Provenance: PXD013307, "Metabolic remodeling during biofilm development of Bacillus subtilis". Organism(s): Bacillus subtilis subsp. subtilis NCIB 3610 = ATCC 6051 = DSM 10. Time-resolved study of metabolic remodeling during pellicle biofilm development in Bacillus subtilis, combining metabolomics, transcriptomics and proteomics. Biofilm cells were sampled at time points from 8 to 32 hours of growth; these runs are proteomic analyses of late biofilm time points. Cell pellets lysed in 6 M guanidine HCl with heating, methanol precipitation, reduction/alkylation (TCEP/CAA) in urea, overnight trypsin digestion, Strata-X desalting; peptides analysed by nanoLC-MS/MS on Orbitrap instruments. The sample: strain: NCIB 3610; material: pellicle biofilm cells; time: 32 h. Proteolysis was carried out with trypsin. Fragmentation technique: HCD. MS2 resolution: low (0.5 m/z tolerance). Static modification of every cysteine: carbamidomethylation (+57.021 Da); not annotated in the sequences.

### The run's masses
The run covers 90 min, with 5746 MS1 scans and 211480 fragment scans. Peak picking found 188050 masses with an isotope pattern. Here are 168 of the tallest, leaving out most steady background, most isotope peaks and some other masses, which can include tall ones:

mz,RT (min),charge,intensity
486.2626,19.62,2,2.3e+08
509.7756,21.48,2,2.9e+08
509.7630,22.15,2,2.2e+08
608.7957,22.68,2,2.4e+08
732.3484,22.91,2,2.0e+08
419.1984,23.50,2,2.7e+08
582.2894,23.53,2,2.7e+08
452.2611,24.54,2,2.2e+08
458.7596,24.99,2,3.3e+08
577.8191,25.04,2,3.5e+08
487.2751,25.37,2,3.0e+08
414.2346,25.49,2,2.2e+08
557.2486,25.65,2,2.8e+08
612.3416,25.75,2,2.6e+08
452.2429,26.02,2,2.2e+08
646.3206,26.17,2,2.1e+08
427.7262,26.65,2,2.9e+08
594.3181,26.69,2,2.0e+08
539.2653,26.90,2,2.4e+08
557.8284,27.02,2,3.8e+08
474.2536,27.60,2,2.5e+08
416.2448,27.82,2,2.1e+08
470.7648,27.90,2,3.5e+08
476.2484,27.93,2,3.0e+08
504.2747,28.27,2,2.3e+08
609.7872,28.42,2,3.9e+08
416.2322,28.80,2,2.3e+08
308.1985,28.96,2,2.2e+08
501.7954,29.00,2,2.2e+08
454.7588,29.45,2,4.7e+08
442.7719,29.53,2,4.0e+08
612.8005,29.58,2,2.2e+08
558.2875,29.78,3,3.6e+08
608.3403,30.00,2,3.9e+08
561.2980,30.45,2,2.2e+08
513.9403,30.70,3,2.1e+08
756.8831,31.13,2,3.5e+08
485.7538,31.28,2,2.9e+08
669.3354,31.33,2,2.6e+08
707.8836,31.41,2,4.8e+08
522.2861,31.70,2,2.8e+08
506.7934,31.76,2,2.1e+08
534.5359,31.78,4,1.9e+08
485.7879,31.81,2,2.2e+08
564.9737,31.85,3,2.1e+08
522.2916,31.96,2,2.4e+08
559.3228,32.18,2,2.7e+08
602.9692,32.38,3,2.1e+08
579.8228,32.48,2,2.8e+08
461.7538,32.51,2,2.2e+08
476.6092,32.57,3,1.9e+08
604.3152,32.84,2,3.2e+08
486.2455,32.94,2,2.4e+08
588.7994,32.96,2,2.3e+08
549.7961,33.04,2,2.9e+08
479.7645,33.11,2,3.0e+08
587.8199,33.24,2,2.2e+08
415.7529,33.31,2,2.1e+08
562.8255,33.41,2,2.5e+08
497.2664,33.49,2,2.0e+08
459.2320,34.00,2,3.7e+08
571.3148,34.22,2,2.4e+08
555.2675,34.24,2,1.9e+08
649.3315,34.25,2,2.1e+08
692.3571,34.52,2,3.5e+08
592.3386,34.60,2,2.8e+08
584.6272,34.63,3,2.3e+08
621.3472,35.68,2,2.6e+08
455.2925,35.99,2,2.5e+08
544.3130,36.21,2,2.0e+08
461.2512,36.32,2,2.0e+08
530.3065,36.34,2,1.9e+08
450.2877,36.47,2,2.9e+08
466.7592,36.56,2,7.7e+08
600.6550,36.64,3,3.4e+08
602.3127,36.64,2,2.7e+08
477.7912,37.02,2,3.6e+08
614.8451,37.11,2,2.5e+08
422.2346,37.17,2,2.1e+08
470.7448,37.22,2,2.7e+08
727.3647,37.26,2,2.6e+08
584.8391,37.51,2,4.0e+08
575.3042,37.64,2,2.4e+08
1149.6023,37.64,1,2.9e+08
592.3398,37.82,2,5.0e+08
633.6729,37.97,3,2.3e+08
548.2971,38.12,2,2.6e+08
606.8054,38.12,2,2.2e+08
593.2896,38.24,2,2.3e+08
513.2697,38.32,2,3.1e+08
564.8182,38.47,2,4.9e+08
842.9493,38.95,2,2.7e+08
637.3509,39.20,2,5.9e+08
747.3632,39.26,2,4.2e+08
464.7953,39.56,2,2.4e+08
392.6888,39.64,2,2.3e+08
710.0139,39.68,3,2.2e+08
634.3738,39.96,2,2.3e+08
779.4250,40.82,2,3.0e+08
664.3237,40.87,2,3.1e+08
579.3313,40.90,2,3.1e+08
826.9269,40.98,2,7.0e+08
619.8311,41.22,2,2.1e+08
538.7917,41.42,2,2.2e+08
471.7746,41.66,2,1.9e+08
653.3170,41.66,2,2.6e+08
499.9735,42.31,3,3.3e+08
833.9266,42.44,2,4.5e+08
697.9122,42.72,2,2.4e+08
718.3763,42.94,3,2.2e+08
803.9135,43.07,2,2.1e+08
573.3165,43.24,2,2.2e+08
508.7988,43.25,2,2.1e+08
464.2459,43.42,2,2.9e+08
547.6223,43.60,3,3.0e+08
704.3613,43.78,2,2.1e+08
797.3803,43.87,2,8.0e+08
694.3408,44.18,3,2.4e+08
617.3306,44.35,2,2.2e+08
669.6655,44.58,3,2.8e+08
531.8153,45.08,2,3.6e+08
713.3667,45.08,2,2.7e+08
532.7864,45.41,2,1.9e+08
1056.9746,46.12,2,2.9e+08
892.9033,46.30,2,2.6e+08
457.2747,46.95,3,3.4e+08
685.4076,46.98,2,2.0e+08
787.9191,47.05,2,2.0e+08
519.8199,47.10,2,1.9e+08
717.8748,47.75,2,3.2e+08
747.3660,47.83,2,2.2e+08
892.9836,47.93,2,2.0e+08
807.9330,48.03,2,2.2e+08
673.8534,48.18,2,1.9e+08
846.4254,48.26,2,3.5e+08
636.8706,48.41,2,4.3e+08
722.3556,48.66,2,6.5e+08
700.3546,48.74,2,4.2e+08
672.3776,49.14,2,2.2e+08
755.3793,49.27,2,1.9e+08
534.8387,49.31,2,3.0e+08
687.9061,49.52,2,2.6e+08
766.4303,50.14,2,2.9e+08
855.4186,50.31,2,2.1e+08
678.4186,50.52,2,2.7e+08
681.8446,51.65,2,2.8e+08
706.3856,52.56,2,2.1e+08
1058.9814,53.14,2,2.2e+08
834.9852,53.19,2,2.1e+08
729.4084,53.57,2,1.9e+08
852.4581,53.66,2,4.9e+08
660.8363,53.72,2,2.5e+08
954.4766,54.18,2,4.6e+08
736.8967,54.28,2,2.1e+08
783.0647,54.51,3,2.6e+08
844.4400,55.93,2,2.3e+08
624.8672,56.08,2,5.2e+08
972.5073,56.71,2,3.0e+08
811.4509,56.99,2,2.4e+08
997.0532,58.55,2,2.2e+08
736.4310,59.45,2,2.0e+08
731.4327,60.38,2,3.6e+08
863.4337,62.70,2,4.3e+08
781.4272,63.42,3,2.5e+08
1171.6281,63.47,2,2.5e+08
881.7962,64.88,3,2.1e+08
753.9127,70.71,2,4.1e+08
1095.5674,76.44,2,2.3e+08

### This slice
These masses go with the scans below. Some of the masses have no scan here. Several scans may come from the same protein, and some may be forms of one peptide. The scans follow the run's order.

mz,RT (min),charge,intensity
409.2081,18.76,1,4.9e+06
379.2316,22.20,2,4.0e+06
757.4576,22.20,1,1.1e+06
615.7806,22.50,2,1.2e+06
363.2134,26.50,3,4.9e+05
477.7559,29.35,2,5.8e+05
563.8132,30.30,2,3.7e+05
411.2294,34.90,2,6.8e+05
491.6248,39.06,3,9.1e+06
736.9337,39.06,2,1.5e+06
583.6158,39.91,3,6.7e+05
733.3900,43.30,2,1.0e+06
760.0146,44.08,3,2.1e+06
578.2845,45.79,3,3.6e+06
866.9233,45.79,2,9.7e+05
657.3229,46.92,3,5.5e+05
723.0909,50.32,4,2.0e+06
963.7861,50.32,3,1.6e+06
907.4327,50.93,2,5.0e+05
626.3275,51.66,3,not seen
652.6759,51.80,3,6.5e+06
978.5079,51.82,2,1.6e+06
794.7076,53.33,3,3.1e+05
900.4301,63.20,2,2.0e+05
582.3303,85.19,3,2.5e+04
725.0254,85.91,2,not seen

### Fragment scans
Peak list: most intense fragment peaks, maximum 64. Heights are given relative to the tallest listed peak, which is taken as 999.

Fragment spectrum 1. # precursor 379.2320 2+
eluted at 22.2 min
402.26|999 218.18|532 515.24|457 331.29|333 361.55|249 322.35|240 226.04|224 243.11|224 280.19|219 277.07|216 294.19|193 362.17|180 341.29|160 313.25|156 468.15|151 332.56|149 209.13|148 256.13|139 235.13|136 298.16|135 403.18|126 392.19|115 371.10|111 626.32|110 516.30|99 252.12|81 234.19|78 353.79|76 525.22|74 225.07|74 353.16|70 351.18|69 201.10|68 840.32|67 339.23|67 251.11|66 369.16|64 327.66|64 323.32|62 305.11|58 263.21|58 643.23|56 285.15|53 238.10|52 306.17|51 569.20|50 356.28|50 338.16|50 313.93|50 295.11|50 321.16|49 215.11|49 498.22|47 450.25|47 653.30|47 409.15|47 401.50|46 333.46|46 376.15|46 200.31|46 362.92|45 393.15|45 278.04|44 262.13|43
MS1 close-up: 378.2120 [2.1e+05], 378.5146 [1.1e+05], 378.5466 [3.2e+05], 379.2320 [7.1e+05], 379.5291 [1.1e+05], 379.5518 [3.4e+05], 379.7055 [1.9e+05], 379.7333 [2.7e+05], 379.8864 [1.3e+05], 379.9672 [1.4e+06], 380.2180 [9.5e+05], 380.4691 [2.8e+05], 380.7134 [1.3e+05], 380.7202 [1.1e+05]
Putative IDs:
1. NQIALAK, probability 0.99
Protein: Uncharacterized metal-dependent hydrolase YabD (yabD, P37545)
Ion assignments:
201.10 y2-NH3
215.11 a2
218.18 y2
225.07 b2-H2O
226.04 b2-NH3
243.11 b2
313.25 y3-H2O
322.35 y6++
331.29 y3
338.16 b3-H2O
339.23 b3-NH3
356.28 b3
402.26 y4
403.18 y4 isotope
409.15 b4-H2O
515.24 y5
516.30 y5 isotope

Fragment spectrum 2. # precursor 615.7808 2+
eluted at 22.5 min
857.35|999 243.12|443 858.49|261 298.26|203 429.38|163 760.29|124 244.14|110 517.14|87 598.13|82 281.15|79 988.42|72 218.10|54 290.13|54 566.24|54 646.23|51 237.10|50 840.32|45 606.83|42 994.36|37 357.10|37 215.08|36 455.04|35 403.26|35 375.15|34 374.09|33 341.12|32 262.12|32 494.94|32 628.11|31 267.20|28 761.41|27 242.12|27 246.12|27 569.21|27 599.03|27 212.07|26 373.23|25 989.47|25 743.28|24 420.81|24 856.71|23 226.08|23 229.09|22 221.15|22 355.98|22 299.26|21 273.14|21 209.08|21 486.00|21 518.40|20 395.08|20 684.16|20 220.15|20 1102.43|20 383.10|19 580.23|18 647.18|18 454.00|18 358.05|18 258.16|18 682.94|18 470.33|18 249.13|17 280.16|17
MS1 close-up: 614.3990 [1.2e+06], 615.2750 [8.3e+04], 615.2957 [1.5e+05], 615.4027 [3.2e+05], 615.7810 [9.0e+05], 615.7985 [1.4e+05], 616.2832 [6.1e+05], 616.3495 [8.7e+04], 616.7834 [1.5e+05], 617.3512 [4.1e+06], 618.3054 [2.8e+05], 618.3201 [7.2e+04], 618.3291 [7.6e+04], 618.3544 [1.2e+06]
Putative IDs:
1. GANMPNENIDR, probability 0.99
Protein: Probable transcriptional regulatory protein YrbC (yrbC, P94447)
Ion assignments:
215.08 a3
226.08 b3-NH3
243.12 b3
273.14 y2-NH3
290.13 y2
357.10 b4-NH3
374.09 b4
403.26 y3
429.38 y7++
517.14 y4
606.83 parent-H2O++
646.23 y5
647.18 y5 isotope
743.28 y6-NH3
760.29 y6
761.41 y6 isotope
840.32 y7-NH3
857.35 y7
858.49 y7 isotope
988.42 y8
989.47 y8 isotope

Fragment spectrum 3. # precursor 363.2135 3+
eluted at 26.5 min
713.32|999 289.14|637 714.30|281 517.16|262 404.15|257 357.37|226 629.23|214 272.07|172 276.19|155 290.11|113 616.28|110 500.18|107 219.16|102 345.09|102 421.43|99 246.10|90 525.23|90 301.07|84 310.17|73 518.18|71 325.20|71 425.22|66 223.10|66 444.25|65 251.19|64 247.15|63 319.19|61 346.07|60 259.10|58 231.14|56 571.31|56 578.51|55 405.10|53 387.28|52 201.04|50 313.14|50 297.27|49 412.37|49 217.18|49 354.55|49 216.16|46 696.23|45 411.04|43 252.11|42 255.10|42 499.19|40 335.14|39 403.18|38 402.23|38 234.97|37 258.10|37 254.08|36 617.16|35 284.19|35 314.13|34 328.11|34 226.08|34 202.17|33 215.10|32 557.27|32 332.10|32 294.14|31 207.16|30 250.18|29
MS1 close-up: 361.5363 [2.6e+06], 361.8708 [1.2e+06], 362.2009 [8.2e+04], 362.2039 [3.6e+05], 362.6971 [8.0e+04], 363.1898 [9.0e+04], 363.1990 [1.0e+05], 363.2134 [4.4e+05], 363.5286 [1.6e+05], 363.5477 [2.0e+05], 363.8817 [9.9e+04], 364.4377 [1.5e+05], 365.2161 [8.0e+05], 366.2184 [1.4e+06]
Putative IDs:
1. VFKPVIDNR, probability 0.99
Protein: Thymidine kinase (tdk, Q03221)
Ion assignments:
219.16 a2
259.10 y4++
272.07 y2-NH3
289.14 y2
404.15 y3
405.10 y3 isotope
421.43 y7++
500.18 y4-NH3
517.16 y4
518.18 y4 isotope
571.31 b5
616.28 y5
617.16 y5 isotope
713.32 y6
714.30 y6 isotope

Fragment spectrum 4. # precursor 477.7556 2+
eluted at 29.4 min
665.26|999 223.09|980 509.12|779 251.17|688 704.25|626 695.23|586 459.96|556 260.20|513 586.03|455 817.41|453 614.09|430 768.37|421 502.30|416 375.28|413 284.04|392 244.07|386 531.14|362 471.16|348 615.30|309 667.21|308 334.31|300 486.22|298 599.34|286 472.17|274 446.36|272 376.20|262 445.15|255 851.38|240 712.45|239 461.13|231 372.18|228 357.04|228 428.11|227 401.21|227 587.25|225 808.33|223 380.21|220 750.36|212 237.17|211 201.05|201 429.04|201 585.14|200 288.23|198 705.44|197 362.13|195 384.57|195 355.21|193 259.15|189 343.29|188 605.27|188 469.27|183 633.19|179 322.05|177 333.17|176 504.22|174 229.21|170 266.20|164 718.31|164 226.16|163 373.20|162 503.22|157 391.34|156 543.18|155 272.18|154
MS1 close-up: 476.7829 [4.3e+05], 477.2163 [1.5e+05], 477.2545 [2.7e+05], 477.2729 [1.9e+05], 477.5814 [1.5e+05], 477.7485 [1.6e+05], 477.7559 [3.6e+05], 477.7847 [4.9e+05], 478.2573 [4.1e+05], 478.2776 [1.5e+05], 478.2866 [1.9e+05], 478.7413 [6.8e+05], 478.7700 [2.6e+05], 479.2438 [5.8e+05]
Putative IDs:
1. HIEEWLK, probability 0.99
Protein: CCA-adding enzyme (cca, P42977)
Ion assignments:
223.09 a2
251.17 b2
260.20 y2
288.23 y4++
362.13 b3-H2O
380.21 b3
446.36 y3
509.12 b4
695.23 b5
704.25 y5
705.44 y5 isotope
808.33 b6
817.41 y6

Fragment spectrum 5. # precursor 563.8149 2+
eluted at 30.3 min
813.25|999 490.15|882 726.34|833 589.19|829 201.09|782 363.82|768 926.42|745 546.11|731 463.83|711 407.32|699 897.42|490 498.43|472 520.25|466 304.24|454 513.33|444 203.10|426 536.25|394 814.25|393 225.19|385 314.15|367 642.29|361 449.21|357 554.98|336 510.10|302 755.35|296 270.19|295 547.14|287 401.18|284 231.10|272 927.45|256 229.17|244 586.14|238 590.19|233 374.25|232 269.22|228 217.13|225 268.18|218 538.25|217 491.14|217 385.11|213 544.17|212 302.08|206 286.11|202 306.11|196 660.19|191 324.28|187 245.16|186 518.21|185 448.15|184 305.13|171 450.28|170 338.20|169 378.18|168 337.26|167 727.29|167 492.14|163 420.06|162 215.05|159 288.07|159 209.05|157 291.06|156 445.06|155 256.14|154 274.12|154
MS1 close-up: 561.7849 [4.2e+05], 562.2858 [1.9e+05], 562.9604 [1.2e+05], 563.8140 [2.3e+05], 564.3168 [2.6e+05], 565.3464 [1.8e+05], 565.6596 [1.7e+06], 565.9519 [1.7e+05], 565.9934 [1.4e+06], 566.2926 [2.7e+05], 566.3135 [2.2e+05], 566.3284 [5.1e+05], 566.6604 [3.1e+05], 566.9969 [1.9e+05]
Putative IDs:
1. SLLSHVSVER, probability 0.99
Protein: CCA-adding enzyme (cca, P42977)
Ion assignments:
201.09 b2
286.11 a3 or y2-H2O
304.24 y2
314.15 b3
363.82 y6++
385.11 y3-H2O
401.18 b4
407.32 y7++
463.83 y8++
490.15 y4
491.14 y4 isotope
520.25 y9++ or b5-H2O
538.25 b5
554.98 parent-H2O++
589.19 y5
590.19 y5 isotope
726.34 y6
727.29 y6 isotope
813.25 y7
814.25 y7 isotope
926.42 y8
927.45 y8 isotope

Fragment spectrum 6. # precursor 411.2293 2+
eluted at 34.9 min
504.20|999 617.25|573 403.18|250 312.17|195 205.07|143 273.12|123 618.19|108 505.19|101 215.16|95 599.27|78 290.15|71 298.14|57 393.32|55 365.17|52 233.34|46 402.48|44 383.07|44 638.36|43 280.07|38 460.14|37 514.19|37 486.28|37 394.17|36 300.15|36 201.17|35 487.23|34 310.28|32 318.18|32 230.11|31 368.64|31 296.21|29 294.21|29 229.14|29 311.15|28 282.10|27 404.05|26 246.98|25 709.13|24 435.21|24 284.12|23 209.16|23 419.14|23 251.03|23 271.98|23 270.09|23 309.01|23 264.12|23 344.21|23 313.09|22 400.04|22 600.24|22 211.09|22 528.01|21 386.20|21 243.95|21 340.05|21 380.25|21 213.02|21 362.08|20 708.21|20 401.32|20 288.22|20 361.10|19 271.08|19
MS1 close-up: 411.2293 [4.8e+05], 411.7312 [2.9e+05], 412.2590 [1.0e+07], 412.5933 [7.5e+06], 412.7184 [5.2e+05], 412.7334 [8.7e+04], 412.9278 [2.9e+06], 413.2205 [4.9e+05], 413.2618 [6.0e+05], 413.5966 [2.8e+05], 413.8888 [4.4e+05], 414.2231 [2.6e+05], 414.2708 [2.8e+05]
Putative IDs:
1. GFITIDR, probability 0.95
Protein: Probable transcriptional regulatory protein YrbC (yrbC, P94447)
Ion assignments:
205.07 b2
273.12 y2-NH3
300.15 b3-H2O
318.18 b3
386.20 y3-NH3
403.18 y3
404.05 y3 isotope
419.14 b4
504.20 y4
505.19 y4 isotope
599.27 y5-H2O
617.25 y5
618.19 y5 isotope

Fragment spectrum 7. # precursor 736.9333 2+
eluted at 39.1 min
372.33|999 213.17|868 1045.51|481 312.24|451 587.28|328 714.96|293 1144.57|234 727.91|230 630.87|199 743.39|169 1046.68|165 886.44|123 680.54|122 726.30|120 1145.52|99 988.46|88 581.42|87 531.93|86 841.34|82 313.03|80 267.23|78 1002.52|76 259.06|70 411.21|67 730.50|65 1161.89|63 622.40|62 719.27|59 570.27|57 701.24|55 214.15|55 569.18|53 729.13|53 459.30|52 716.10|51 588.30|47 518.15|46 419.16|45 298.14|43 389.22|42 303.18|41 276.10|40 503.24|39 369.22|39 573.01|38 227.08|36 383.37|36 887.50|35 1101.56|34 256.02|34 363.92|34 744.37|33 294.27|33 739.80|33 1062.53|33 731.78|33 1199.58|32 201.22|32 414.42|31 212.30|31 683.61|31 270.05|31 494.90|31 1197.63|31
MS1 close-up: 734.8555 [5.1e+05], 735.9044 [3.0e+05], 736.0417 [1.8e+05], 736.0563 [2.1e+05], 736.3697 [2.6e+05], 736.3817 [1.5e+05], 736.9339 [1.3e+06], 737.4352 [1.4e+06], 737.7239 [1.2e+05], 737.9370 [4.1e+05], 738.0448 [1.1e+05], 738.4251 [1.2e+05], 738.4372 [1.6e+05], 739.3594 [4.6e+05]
Putative IDs:
1. IVVVGFDRPTITR, probability 0.99
Protein: Uncharacterized metal-dependent hydrolase YabD (yabD, P37545)
Ion assignments:
213.17 b2
259.06 y2-NH3
276.10 y2
294.27 b3-H2O
312.24 b3
372.33 y6++
389.22 y3
411.21 b4
503.24 y8++
531.93 y9++
570.27 y5-NH3
581.42 y10++
587.28 y5
588.30 y5 isotope
630.87 y11++
680.54 y12++
726.30 y6-NH3
727.91 parent-H2O++
730.50 b7
743.39 y6
744.37 y6 isotope
841.34 y7-NH3
886.44 b8
887.50 b8 isotope
988.46 y8-NH3
1045.51 y9-NH3
1046.68 y9-NH3 isotope
1062.53 y9
1144.57 y10-NH3
1145.52 y10-NH3 isotope
1197.63 b11

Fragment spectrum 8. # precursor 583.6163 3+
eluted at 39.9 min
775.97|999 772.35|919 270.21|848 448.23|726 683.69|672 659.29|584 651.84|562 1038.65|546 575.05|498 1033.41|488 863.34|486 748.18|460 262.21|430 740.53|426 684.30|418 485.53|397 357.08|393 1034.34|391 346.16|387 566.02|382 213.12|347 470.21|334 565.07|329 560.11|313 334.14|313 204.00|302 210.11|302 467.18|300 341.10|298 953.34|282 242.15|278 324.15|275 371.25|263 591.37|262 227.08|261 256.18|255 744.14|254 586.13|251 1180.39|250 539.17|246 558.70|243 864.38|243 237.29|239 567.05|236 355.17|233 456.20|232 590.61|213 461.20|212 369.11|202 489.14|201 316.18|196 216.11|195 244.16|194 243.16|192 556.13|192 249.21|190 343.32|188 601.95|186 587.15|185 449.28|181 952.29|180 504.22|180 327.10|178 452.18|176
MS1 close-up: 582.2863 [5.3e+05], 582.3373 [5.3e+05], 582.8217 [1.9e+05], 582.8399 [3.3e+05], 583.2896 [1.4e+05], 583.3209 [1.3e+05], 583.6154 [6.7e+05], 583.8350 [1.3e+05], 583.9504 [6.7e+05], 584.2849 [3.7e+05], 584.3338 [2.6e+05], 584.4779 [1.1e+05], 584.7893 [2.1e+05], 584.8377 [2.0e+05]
Putative IDs:
1. VVAIGEM[Oxidation]GLDYHWDK, probability 0.99
Protein: Uncharacterized metal-dependent hydrolase YabD (yabD, P37545)
Ion assignments:
242.15 a3
244.16 y2-H2O
262.21 y2
270.21 b3
448.23 y3
449.28 y3 isotope
456.20 y11+++
489.14 y7++
590.61 y9++
683.69 y11++
740.53 y12++
775.97 y13++
863.34 y6
864.38 y6 isotope
1033.41 y8
1034.34 y8 isotope
1180.39 y9

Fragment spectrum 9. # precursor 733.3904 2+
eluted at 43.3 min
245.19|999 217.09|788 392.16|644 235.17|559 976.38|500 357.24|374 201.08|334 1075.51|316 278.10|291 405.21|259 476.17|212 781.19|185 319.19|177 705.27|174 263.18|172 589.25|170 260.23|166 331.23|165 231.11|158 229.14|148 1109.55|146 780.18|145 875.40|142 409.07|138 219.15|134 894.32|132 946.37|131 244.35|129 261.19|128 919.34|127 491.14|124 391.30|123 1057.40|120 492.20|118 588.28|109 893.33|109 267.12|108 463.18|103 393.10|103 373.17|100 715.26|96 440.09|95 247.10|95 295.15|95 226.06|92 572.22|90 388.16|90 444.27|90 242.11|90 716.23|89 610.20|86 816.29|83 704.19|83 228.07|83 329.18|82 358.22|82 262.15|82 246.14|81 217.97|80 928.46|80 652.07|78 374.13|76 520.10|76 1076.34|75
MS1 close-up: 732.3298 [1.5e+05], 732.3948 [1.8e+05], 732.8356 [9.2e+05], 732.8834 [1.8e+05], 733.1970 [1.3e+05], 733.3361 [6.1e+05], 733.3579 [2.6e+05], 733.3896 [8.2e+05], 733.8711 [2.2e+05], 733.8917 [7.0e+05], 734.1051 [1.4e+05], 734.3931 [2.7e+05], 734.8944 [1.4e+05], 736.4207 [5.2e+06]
Putative IDs:
1. DIQYAYQNLPIK, probability 0.90
Protein: CCA-adding enzyme (cca, P42977)
Ion assignments:
201.08 a2
229.14 b2
242.11 y2-H2O
260.23 y2
329.18 a3
357.24 y3
358.22 y3 isotope
520.10 b4
875.40 y7
928.46 y8-H2O
1109.55 b9 or y9

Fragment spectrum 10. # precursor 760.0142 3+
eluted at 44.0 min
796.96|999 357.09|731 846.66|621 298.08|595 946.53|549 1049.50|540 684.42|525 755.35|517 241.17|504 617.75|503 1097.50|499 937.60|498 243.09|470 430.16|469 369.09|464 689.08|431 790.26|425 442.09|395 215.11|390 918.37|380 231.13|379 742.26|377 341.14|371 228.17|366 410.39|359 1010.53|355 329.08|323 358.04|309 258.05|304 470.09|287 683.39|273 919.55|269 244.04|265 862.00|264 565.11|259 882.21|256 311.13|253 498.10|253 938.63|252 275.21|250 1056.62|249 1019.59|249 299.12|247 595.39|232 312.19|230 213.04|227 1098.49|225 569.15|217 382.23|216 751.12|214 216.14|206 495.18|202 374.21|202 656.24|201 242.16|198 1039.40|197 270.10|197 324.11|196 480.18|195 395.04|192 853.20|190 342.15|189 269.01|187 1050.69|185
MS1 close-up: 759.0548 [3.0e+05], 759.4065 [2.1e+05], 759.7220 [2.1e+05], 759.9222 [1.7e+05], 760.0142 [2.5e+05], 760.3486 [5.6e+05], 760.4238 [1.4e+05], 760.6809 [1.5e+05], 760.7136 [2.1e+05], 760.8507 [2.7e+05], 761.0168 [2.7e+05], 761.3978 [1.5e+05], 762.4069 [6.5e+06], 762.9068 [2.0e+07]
Putative IDs:
1. EEGAEAVGGIMHCFTGSAEVAR, probability 0.99
Protein: Uncharacterized metal-dependent hydrolase YabD (yabD, P37545)
Ion assignments:
228.17 y2-H2O
231.13 a2
298.08 b3-H2O
369.09 b4-H2O
498.10 b5-H2O
569.15 b6-H2O
617.75 y11++
683.39 y12++
689.08 y7
790.26 y8
796.96 y15++
846.66 y16++
882.21 y17++
937.60 y9
938.63 y9 isotope
946.53 y18++
1010.53 y20++
1097.50 y10
1098.49 y10 isotope

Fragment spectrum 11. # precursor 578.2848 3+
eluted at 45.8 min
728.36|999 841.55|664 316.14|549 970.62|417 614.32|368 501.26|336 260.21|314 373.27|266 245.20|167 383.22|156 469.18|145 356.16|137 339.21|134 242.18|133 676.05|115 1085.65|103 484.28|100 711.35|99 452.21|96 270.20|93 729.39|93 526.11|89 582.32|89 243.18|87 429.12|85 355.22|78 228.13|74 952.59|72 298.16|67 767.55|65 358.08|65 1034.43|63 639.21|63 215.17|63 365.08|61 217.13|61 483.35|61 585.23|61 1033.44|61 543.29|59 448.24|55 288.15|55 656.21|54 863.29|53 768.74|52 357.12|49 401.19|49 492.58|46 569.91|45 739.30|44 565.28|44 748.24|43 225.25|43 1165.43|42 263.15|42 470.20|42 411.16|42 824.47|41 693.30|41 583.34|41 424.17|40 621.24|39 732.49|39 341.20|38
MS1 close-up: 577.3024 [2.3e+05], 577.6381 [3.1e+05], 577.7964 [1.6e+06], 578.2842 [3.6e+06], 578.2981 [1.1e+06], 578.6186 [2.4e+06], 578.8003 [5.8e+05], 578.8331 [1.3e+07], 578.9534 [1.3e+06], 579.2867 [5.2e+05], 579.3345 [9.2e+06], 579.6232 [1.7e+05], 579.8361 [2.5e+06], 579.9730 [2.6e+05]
Compared with scan 8, the neutral mass is about 15.99 Da lighter. Recurring here: that scan's b3, y3, y6 and y8. Shifted by that mass, divided by the ion's charge: scan 8's y11++ to 676.05, y12++ to 732.49.
Putative IDs:
1. VVAIGEMGLDYHWDK, probability 0.90
Protein: Uncharacterized metal-dependent hydrolase YabD (yabD, P37545)
Ion assignments:
242.18 a3
245.20 y2-NH3
270.20 b3
383.22 b4
448.24 y3
484.28 b10-H2O++
585.23 y4
676.05 y11++
732.49 y12++
748.24 y5
863.29 y6
1033.44 y8

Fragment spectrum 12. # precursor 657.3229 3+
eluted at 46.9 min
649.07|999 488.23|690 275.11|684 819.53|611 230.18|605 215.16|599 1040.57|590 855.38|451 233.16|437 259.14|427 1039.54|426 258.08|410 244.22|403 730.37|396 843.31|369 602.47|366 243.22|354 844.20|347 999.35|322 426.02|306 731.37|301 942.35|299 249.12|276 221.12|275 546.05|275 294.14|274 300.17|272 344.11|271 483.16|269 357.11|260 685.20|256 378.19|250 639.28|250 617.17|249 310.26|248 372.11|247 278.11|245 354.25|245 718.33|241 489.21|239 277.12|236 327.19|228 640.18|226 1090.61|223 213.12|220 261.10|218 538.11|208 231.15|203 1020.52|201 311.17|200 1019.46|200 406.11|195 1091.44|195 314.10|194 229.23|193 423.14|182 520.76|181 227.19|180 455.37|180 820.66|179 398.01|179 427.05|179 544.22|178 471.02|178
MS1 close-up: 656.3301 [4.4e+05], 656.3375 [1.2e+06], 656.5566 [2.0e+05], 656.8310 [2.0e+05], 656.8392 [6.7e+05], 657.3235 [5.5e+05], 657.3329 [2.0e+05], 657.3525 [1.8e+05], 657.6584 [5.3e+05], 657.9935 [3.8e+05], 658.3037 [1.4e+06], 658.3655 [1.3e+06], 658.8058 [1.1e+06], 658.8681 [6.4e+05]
Putative IDs:
1. EMTFEEIASITTENAKR, probability 0.99
Protein: Uncharacterized metal-dependent hydrolase YabD (yabD, P37545)
Ion assignments:
233.16 a2
261.10 b2
344.11 b3-H2O
488.23 y4
489.21 y4 isotope
546.05 y10++
602.47 y11++
617.17 y5
718.33 y6
819.53 y7
820.66 y7 isotope
855.38 y15++
1019.46 y9
1090.61 y10
1091.44 y10 isotope

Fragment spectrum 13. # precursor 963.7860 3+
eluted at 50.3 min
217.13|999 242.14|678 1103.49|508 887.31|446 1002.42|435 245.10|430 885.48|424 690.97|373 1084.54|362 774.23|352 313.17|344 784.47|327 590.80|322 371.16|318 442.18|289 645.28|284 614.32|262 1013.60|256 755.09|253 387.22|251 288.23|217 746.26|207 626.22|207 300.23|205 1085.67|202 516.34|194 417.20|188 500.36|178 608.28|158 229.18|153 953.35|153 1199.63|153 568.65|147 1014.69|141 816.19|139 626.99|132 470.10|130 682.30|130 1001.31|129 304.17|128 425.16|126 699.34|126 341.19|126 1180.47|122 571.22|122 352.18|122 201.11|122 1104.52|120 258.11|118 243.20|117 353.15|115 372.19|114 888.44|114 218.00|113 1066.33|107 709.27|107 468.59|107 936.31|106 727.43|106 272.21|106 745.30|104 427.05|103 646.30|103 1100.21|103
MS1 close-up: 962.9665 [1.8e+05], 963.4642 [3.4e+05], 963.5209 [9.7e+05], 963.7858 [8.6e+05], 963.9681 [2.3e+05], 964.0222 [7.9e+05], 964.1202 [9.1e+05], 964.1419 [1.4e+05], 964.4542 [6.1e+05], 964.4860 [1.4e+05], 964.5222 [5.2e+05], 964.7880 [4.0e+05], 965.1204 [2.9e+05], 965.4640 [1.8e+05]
Putative IDs:
1. MLFDTHAHLNAEQYDTDLEEVIER, probability 0.99
Protein: Uncharacterized metal-dependent hydrolase YabD (yabD, P37545)
Ion assignments:
217.13 a2
245.10 b2
304.17 y2
417.20 y3
516.34 y4
590.80 b10++
608.28 b5
626.22 b11++
645.28 y5
646.30 y5 isotope
690.97 b12++
745.30 b6
755.09 b13++ or y12++
774.23 y6
816.19 b7
887.31 y7
888.44 y7 isotope
953.35 b8
1002.42 y8
1066.33 b9
1103.49 y9
1104.52 y9 isotope
1180.47 b10

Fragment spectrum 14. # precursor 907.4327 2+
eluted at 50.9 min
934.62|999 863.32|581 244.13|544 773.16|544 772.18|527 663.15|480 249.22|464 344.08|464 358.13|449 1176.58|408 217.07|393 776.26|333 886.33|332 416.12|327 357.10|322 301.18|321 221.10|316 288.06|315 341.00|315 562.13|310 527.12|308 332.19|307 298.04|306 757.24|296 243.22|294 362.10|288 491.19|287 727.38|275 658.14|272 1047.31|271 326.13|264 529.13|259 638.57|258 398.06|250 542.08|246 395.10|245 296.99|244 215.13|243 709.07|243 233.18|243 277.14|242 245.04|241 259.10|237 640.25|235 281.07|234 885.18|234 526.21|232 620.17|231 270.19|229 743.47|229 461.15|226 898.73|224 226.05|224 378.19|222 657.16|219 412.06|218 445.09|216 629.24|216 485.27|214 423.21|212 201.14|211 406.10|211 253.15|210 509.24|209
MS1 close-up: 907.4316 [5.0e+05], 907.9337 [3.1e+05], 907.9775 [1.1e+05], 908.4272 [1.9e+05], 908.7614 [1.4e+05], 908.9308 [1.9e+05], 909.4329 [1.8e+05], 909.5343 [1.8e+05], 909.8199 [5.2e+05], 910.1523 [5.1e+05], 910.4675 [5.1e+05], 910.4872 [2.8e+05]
Against scan 12, this peptide measures about 156.10 Da lighter. Moved by the same mass: scan 12's y4 to 332.19 (y3 here), y5 to 461.15 (y4 here), y6 to 562.13 (y5 here), y7 to 663.15 (y6 here), y9 to 863.32 (y8 here).
Putative IDs:
1. EMTFEEIASITTENAK, probability 0.99
Protein: Uncharacterized metal-dependent hydrolase YabD (yabD, P37545)
Ion assignments:
233.18 a2
332.19 y3
344.08 b3-H2O
362.10 b3
461.15 y4
491.19 b4-H2O
509.24 b4
562.13 y5
620.17 b5-H2O
663.15 y6
776.26 y7
863.32 y8
934.62 y9
1047.31 y10
1176.58 y11

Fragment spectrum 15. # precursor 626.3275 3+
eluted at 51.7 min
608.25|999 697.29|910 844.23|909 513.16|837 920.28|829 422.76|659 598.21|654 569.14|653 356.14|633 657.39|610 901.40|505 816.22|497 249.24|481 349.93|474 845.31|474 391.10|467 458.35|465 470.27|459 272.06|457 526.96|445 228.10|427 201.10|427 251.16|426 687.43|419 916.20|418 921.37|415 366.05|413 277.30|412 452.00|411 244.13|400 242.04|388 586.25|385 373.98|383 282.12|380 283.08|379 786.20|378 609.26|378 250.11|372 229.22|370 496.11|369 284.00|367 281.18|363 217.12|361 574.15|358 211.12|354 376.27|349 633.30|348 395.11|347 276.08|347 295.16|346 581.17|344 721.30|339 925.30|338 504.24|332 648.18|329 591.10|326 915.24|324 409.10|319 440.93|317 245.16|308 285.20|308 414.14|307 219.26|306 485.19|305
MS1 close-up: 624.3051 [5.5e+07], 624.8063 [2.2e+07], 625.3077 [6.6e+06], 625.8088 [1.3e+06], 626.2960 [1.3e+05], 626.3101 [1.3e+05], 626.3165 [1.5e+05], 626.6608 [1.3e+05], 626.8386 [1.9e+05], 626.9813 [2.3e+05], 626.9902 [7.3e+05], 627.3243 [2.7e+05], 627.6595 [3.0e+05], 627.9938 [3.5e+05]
Putative IDs:
1. RPSEVQFISSLEEDLK, probability 0.99
Protein: CCA-adding enzyme (cca, P42977)
Ion assignments:
504.24 y4
569.14 b5
633.30 y5
687.43 b12++
697.29 b6
844.23 b7
845.31 b7 isotope
920.28 y8
921.37 y8 isotope

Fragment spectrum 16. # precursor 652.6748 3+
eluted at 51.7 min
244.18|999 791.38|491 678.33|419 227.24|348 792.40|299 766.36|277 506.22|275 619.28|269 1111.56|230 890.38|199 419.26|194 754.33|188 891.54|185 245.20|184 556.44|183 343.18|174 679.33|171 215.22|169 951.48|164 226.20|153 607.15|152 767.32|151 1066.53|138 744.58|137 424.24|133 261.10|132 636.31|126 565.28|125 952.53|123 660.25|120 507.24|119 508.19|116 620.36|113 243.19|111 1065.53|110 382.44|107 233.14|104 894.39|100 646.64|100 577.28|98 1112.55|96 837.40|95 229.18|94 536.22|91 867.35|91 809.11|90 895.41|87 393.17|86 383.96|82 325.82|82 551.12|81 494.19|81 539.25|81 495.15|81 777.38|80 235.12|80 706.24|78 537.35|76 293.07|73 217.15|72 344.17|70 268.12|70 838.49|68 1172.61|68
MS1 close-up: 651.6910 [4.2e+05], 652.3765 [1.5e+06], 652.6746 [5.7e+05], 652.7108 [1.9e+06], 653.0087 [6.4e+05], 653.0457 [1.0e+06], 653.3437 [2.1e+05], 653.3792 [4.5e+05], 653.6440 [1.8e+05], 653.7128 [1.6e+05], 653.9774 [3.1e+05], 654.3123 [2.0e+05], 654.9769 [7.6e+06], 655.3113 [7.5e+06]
Putative IDs:
1. LLIETDCPFLTPHPFR, probability 0.99
Protein: Uncharacterized metal-dependent hydrolase YabD (yabD, P37545)
Ion assignments:
227.24 b2
235.12 b4++
419.26 y3
539.25 y4-NH3
556.44 y4 or y9++
636.31 y10++ or y5-NH3
744.58 y12++
754.33 y6
809.11 y13++ or b14-H2O++
867.35 y7
1111.56 y9
1112.55 y9 isotope

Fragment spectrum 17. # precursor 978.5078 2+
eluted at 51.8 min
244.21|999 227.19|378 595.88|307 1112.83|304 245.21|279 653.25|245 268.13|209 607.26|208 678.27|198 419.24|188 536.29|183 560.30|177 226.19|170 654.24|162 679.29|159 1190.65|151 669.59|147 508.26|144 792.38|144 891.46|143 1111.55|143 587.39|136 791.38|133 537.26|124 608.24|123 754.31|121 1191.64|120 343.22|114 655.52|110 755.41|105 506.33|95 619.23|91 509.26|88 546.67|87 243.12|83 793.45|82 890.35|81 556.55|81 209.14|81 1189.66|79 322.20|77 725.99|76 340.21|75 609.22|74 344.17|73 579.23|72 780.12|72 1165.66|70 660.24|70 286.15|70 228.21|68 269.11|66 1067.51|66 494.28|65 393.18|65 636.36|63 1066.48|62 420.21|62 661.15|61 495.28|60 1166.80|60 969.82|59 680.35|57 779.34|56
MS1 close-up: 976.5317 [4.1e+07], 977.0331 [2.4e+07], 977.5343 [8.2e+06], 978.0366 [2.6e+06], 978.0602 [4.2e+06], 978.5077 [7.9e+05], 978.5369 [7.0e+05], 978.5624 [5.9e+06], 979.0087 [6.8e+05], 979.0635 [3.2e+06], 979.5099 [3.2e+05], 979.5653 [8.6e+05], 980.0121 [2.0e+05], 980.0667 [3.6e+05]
The same neutral mass as scan 16, at another charge and at about the same time. The peaks in common include scan 16's b2, y3, y6 and y9.
Putative IDs:
1. LLIETDCPFLTPHPFR, probability 0.99
Protein: Uncharacterized metal-dependent hydrolase YabD (yabD, P37545)
Ion assignments:
209.14 b2-H2O
227.19 b2
340.21 b3
419.24 y3
420.21 y3 isotope
556.55 y9++ or y4
653.25 y5
754.31 y6
891.46 b15++
1111.55 y9

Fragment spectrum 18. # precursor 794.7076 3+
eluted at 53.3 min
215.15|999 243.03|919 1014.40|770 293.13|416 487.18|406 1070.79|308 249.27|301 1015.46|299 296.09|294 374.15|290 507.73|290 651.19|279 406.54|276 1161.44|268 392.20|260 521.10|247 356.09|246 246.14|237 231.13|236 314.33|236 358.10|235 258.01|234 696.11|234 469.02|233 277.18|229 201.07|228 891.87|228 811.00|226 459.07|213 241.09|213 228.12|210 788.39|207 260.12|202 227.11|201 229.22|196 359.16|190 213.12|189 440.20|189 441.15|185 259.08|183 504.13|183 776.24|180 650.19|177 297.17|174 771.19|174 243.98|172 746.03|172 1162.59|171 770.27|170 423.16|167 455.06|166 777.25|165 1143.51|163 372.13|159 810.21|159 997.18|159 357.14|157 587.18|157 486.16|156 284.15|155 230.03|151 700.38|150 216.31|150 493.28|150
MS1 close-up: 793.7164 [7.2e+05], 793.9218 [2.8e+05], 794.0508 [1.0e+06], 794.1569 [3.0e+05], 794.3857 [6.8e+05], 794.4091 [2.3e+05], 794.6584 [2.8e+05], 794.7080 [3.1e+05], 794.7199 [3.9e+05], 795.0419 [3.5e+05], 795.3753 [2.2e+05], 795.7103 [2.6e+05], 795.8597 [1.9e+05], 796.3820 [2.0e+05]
Putative IDs:
1. IEEDLYEVFTEPEHFEEVK, probability 0.99
Protein: Probable transcriptional regulatory protein YrbC (yrbC, P94447)
Ion assignments:
215.15 a2
228.12 y2-H2O
243.03 b2
246.14 y2
358.10 y3-NH3
372.13 b3
486.16 y4-H2O
487.18 b4
504.13 y4
507.73 y8++
651.19 y5
746.03 y12++
770.27 y6-H2O
788.39 y6
891.87 y14++
1014.40 y8
1015.46 y8 isotope
1070.79 y17++
1143.51 y9

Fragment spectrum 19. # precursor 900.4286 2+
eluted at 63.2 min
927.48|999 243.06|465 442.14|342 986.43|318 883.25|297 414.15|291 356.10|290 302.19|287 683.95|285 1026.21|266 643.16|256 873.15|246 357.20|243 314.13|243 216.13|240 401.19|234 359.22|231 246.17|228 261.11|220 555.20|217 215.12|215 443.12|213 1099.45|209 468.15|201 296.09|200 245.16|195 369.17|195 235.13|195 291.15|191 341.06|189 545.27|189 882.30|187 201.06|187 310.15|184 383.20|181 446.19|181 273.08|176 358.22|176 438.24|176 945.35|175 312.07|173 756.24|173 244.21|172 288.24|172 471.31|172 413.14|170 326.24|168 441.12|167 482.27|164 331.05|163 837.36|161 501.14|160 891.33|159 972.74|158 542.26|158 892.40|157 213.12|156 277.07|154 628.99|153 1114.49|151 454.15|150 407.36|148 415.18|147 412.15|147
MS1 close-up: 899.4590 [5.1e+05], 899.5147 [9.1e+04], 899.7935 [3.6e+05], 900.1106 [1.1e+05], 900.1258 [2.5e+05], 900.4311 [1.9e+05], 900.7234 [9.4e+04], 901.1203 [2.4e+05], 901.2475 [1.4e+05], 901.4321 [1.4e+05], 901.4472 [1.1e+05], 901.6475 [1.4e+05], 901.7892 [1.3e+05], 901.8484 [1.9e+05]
Putative IDs:
1. QSGWLELICGSMFSGK, probability 0.90
Protein: Thymidine kinase (tdk, Q03221)
Ion assignments:
216.13 b2
245.16 a3
273.08 b3
291.15 y3
438.24 y4
441.12 b4-H2O
442.14 b4-NH3
555.20 b5-NH3
891.33 parent-H2O++
927.48 b8
986.43 y9
1099.45 y10

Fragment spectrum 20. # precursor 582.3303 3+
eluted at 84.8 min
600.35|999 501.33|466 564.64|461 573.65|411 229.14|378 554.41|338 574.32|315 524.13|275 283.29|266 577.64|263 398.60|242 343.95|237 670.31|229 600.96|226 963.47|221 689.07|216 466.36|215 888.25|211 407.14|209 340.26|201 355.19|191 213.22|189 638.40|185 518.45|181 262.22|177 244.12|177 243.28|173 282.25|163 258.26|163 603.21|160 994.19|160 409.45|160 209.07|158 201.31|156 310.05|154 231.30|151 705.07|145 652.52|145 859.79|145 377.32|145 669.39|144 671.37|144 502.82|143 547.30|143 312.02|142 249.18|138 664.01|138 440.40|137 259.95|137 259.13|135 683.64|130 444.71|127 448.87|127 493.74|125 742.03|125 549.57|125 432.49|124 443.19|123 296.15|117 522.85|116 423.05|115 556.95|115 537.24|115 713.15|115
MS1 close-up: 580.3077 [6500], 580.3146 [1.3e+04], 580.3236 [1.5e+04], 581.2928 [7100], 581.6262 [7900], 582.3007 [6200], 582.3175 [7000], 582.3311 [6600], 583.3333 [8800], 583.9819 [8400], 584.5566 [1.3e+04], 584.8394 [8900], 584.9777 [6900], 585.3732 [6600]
Putative IDs: not identified

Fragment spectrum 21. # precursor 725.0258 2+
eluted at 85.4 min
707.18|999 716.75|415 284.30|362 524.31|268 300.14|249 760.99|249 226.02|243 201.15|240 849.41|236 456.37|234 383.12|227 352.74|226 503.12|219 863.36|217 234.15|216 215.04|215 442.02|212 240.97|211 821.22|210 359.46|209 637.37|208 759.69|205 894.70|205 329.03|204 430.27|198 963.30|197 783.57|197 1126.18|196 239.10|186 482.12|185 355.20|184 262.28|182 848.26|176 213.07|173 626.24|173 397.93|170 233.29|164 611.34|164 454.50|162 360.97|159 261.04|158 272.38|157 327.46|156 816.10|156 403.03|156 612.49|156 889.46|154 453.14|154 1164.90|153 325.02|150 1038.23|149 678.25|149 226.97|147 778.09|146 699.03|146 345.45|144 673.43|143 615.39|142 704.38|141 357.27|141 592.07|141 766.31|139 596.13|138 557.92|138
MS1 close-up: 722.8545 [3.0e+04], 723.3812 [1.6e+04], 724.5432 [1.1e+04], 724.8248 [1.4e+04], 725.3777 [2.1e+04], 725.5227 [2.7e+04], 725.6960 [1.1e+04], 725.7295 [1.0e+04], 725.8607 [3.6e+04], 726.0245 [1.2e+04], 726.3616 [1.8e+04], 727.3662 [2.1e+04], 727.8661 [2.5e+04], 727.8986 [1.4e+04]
Putative IDs: unassigned

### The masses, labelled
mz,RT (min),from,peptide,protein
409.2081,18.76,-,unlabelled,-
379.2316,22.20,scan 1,NQIALAK,yabD
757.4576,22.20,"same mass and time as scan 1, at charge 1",NQIALAK,yabD
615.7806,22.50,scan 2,GANMPNENIDR,yrbC
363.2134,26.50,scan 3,VFKPVIDNR,tdk
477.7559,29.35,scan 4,HIEEWLK,cca
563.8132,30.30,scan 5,SLLSHVSVER,cca
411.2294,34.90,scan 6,GFITIDR,yrbC
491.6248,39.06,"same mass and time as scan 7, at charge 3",IVVVGFDRPTITR,yabD
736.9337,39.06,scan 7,IVVVGFDRPTITR,yabD
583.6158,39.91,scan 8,VVAIGEM[Oxidation]GLDYHWDK,yabD
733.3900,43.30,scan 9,DIQYAYQNLPIK,cca
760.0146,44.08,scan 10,EEGAEAVGGIMHCFTGSAEVAR,yabD
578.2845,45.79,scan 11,VVAIGEMGLDYHWDK,yabD
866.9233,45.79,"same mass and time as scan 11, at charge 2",VVAIGEMGLDYHWDK,yabD
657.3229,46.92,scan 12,EMTFEEIASITTENAKR,yabD
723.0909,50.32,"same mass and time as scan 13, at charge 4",MLFDTHAHLNAEQYDTDLEEVIER,yabD
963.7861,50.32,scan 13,MLFDTHAHLNAEQYDTDLEEVIER,yabD
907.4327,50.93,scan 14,EMTFEEIASITTENAK,yabD
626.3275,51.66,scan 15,RPSEVQFISSLEEDLK,cca
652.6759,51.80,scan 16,LLIETDCPFLTPHPFR,yabD
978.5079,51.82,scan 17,LLIETDCPFLTPHPFR,yabD
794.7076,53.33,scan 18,IEEDLYEVFTEPEHFEEVK,yrbC
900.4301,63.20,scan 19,QSGWLELICGSMFSGK,tdk
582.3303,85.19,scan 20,unlabelled,-
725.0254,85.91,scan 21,unlabelled,-

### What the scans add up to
- Scans 1, 7, 8, 10, 11, 12, 13, 14, 16 and 17: 8 peptides of Uncharacterized metal-dependent hydrolase YabD (yabD, P37545). These scans cover residues 1-24, 33-45, 87-101, 113-119, 142-163, 198-213 and 234-250 of its 255 residues.
- Scans 2, 6 and 18: 3 peptides of Probable transcriptional regulatory protein YrbC (yrbC, P94447). These scans cover residues 58-68, 138-144 and 168-186 of its 240 residues.
- Scans 3 and 19: 2 peptides of Thymidine kinase (tdk, Q03221). These scans cover residues 6-21 and 41-49 of its 195 residues.
- Scans 4, 5, 9 and 15: 4 peptides of CCA-adding enzyme (cca, P42977). These scans cover residues 94-109, 185-194, 329-340 and 386-392 of its 397 residues.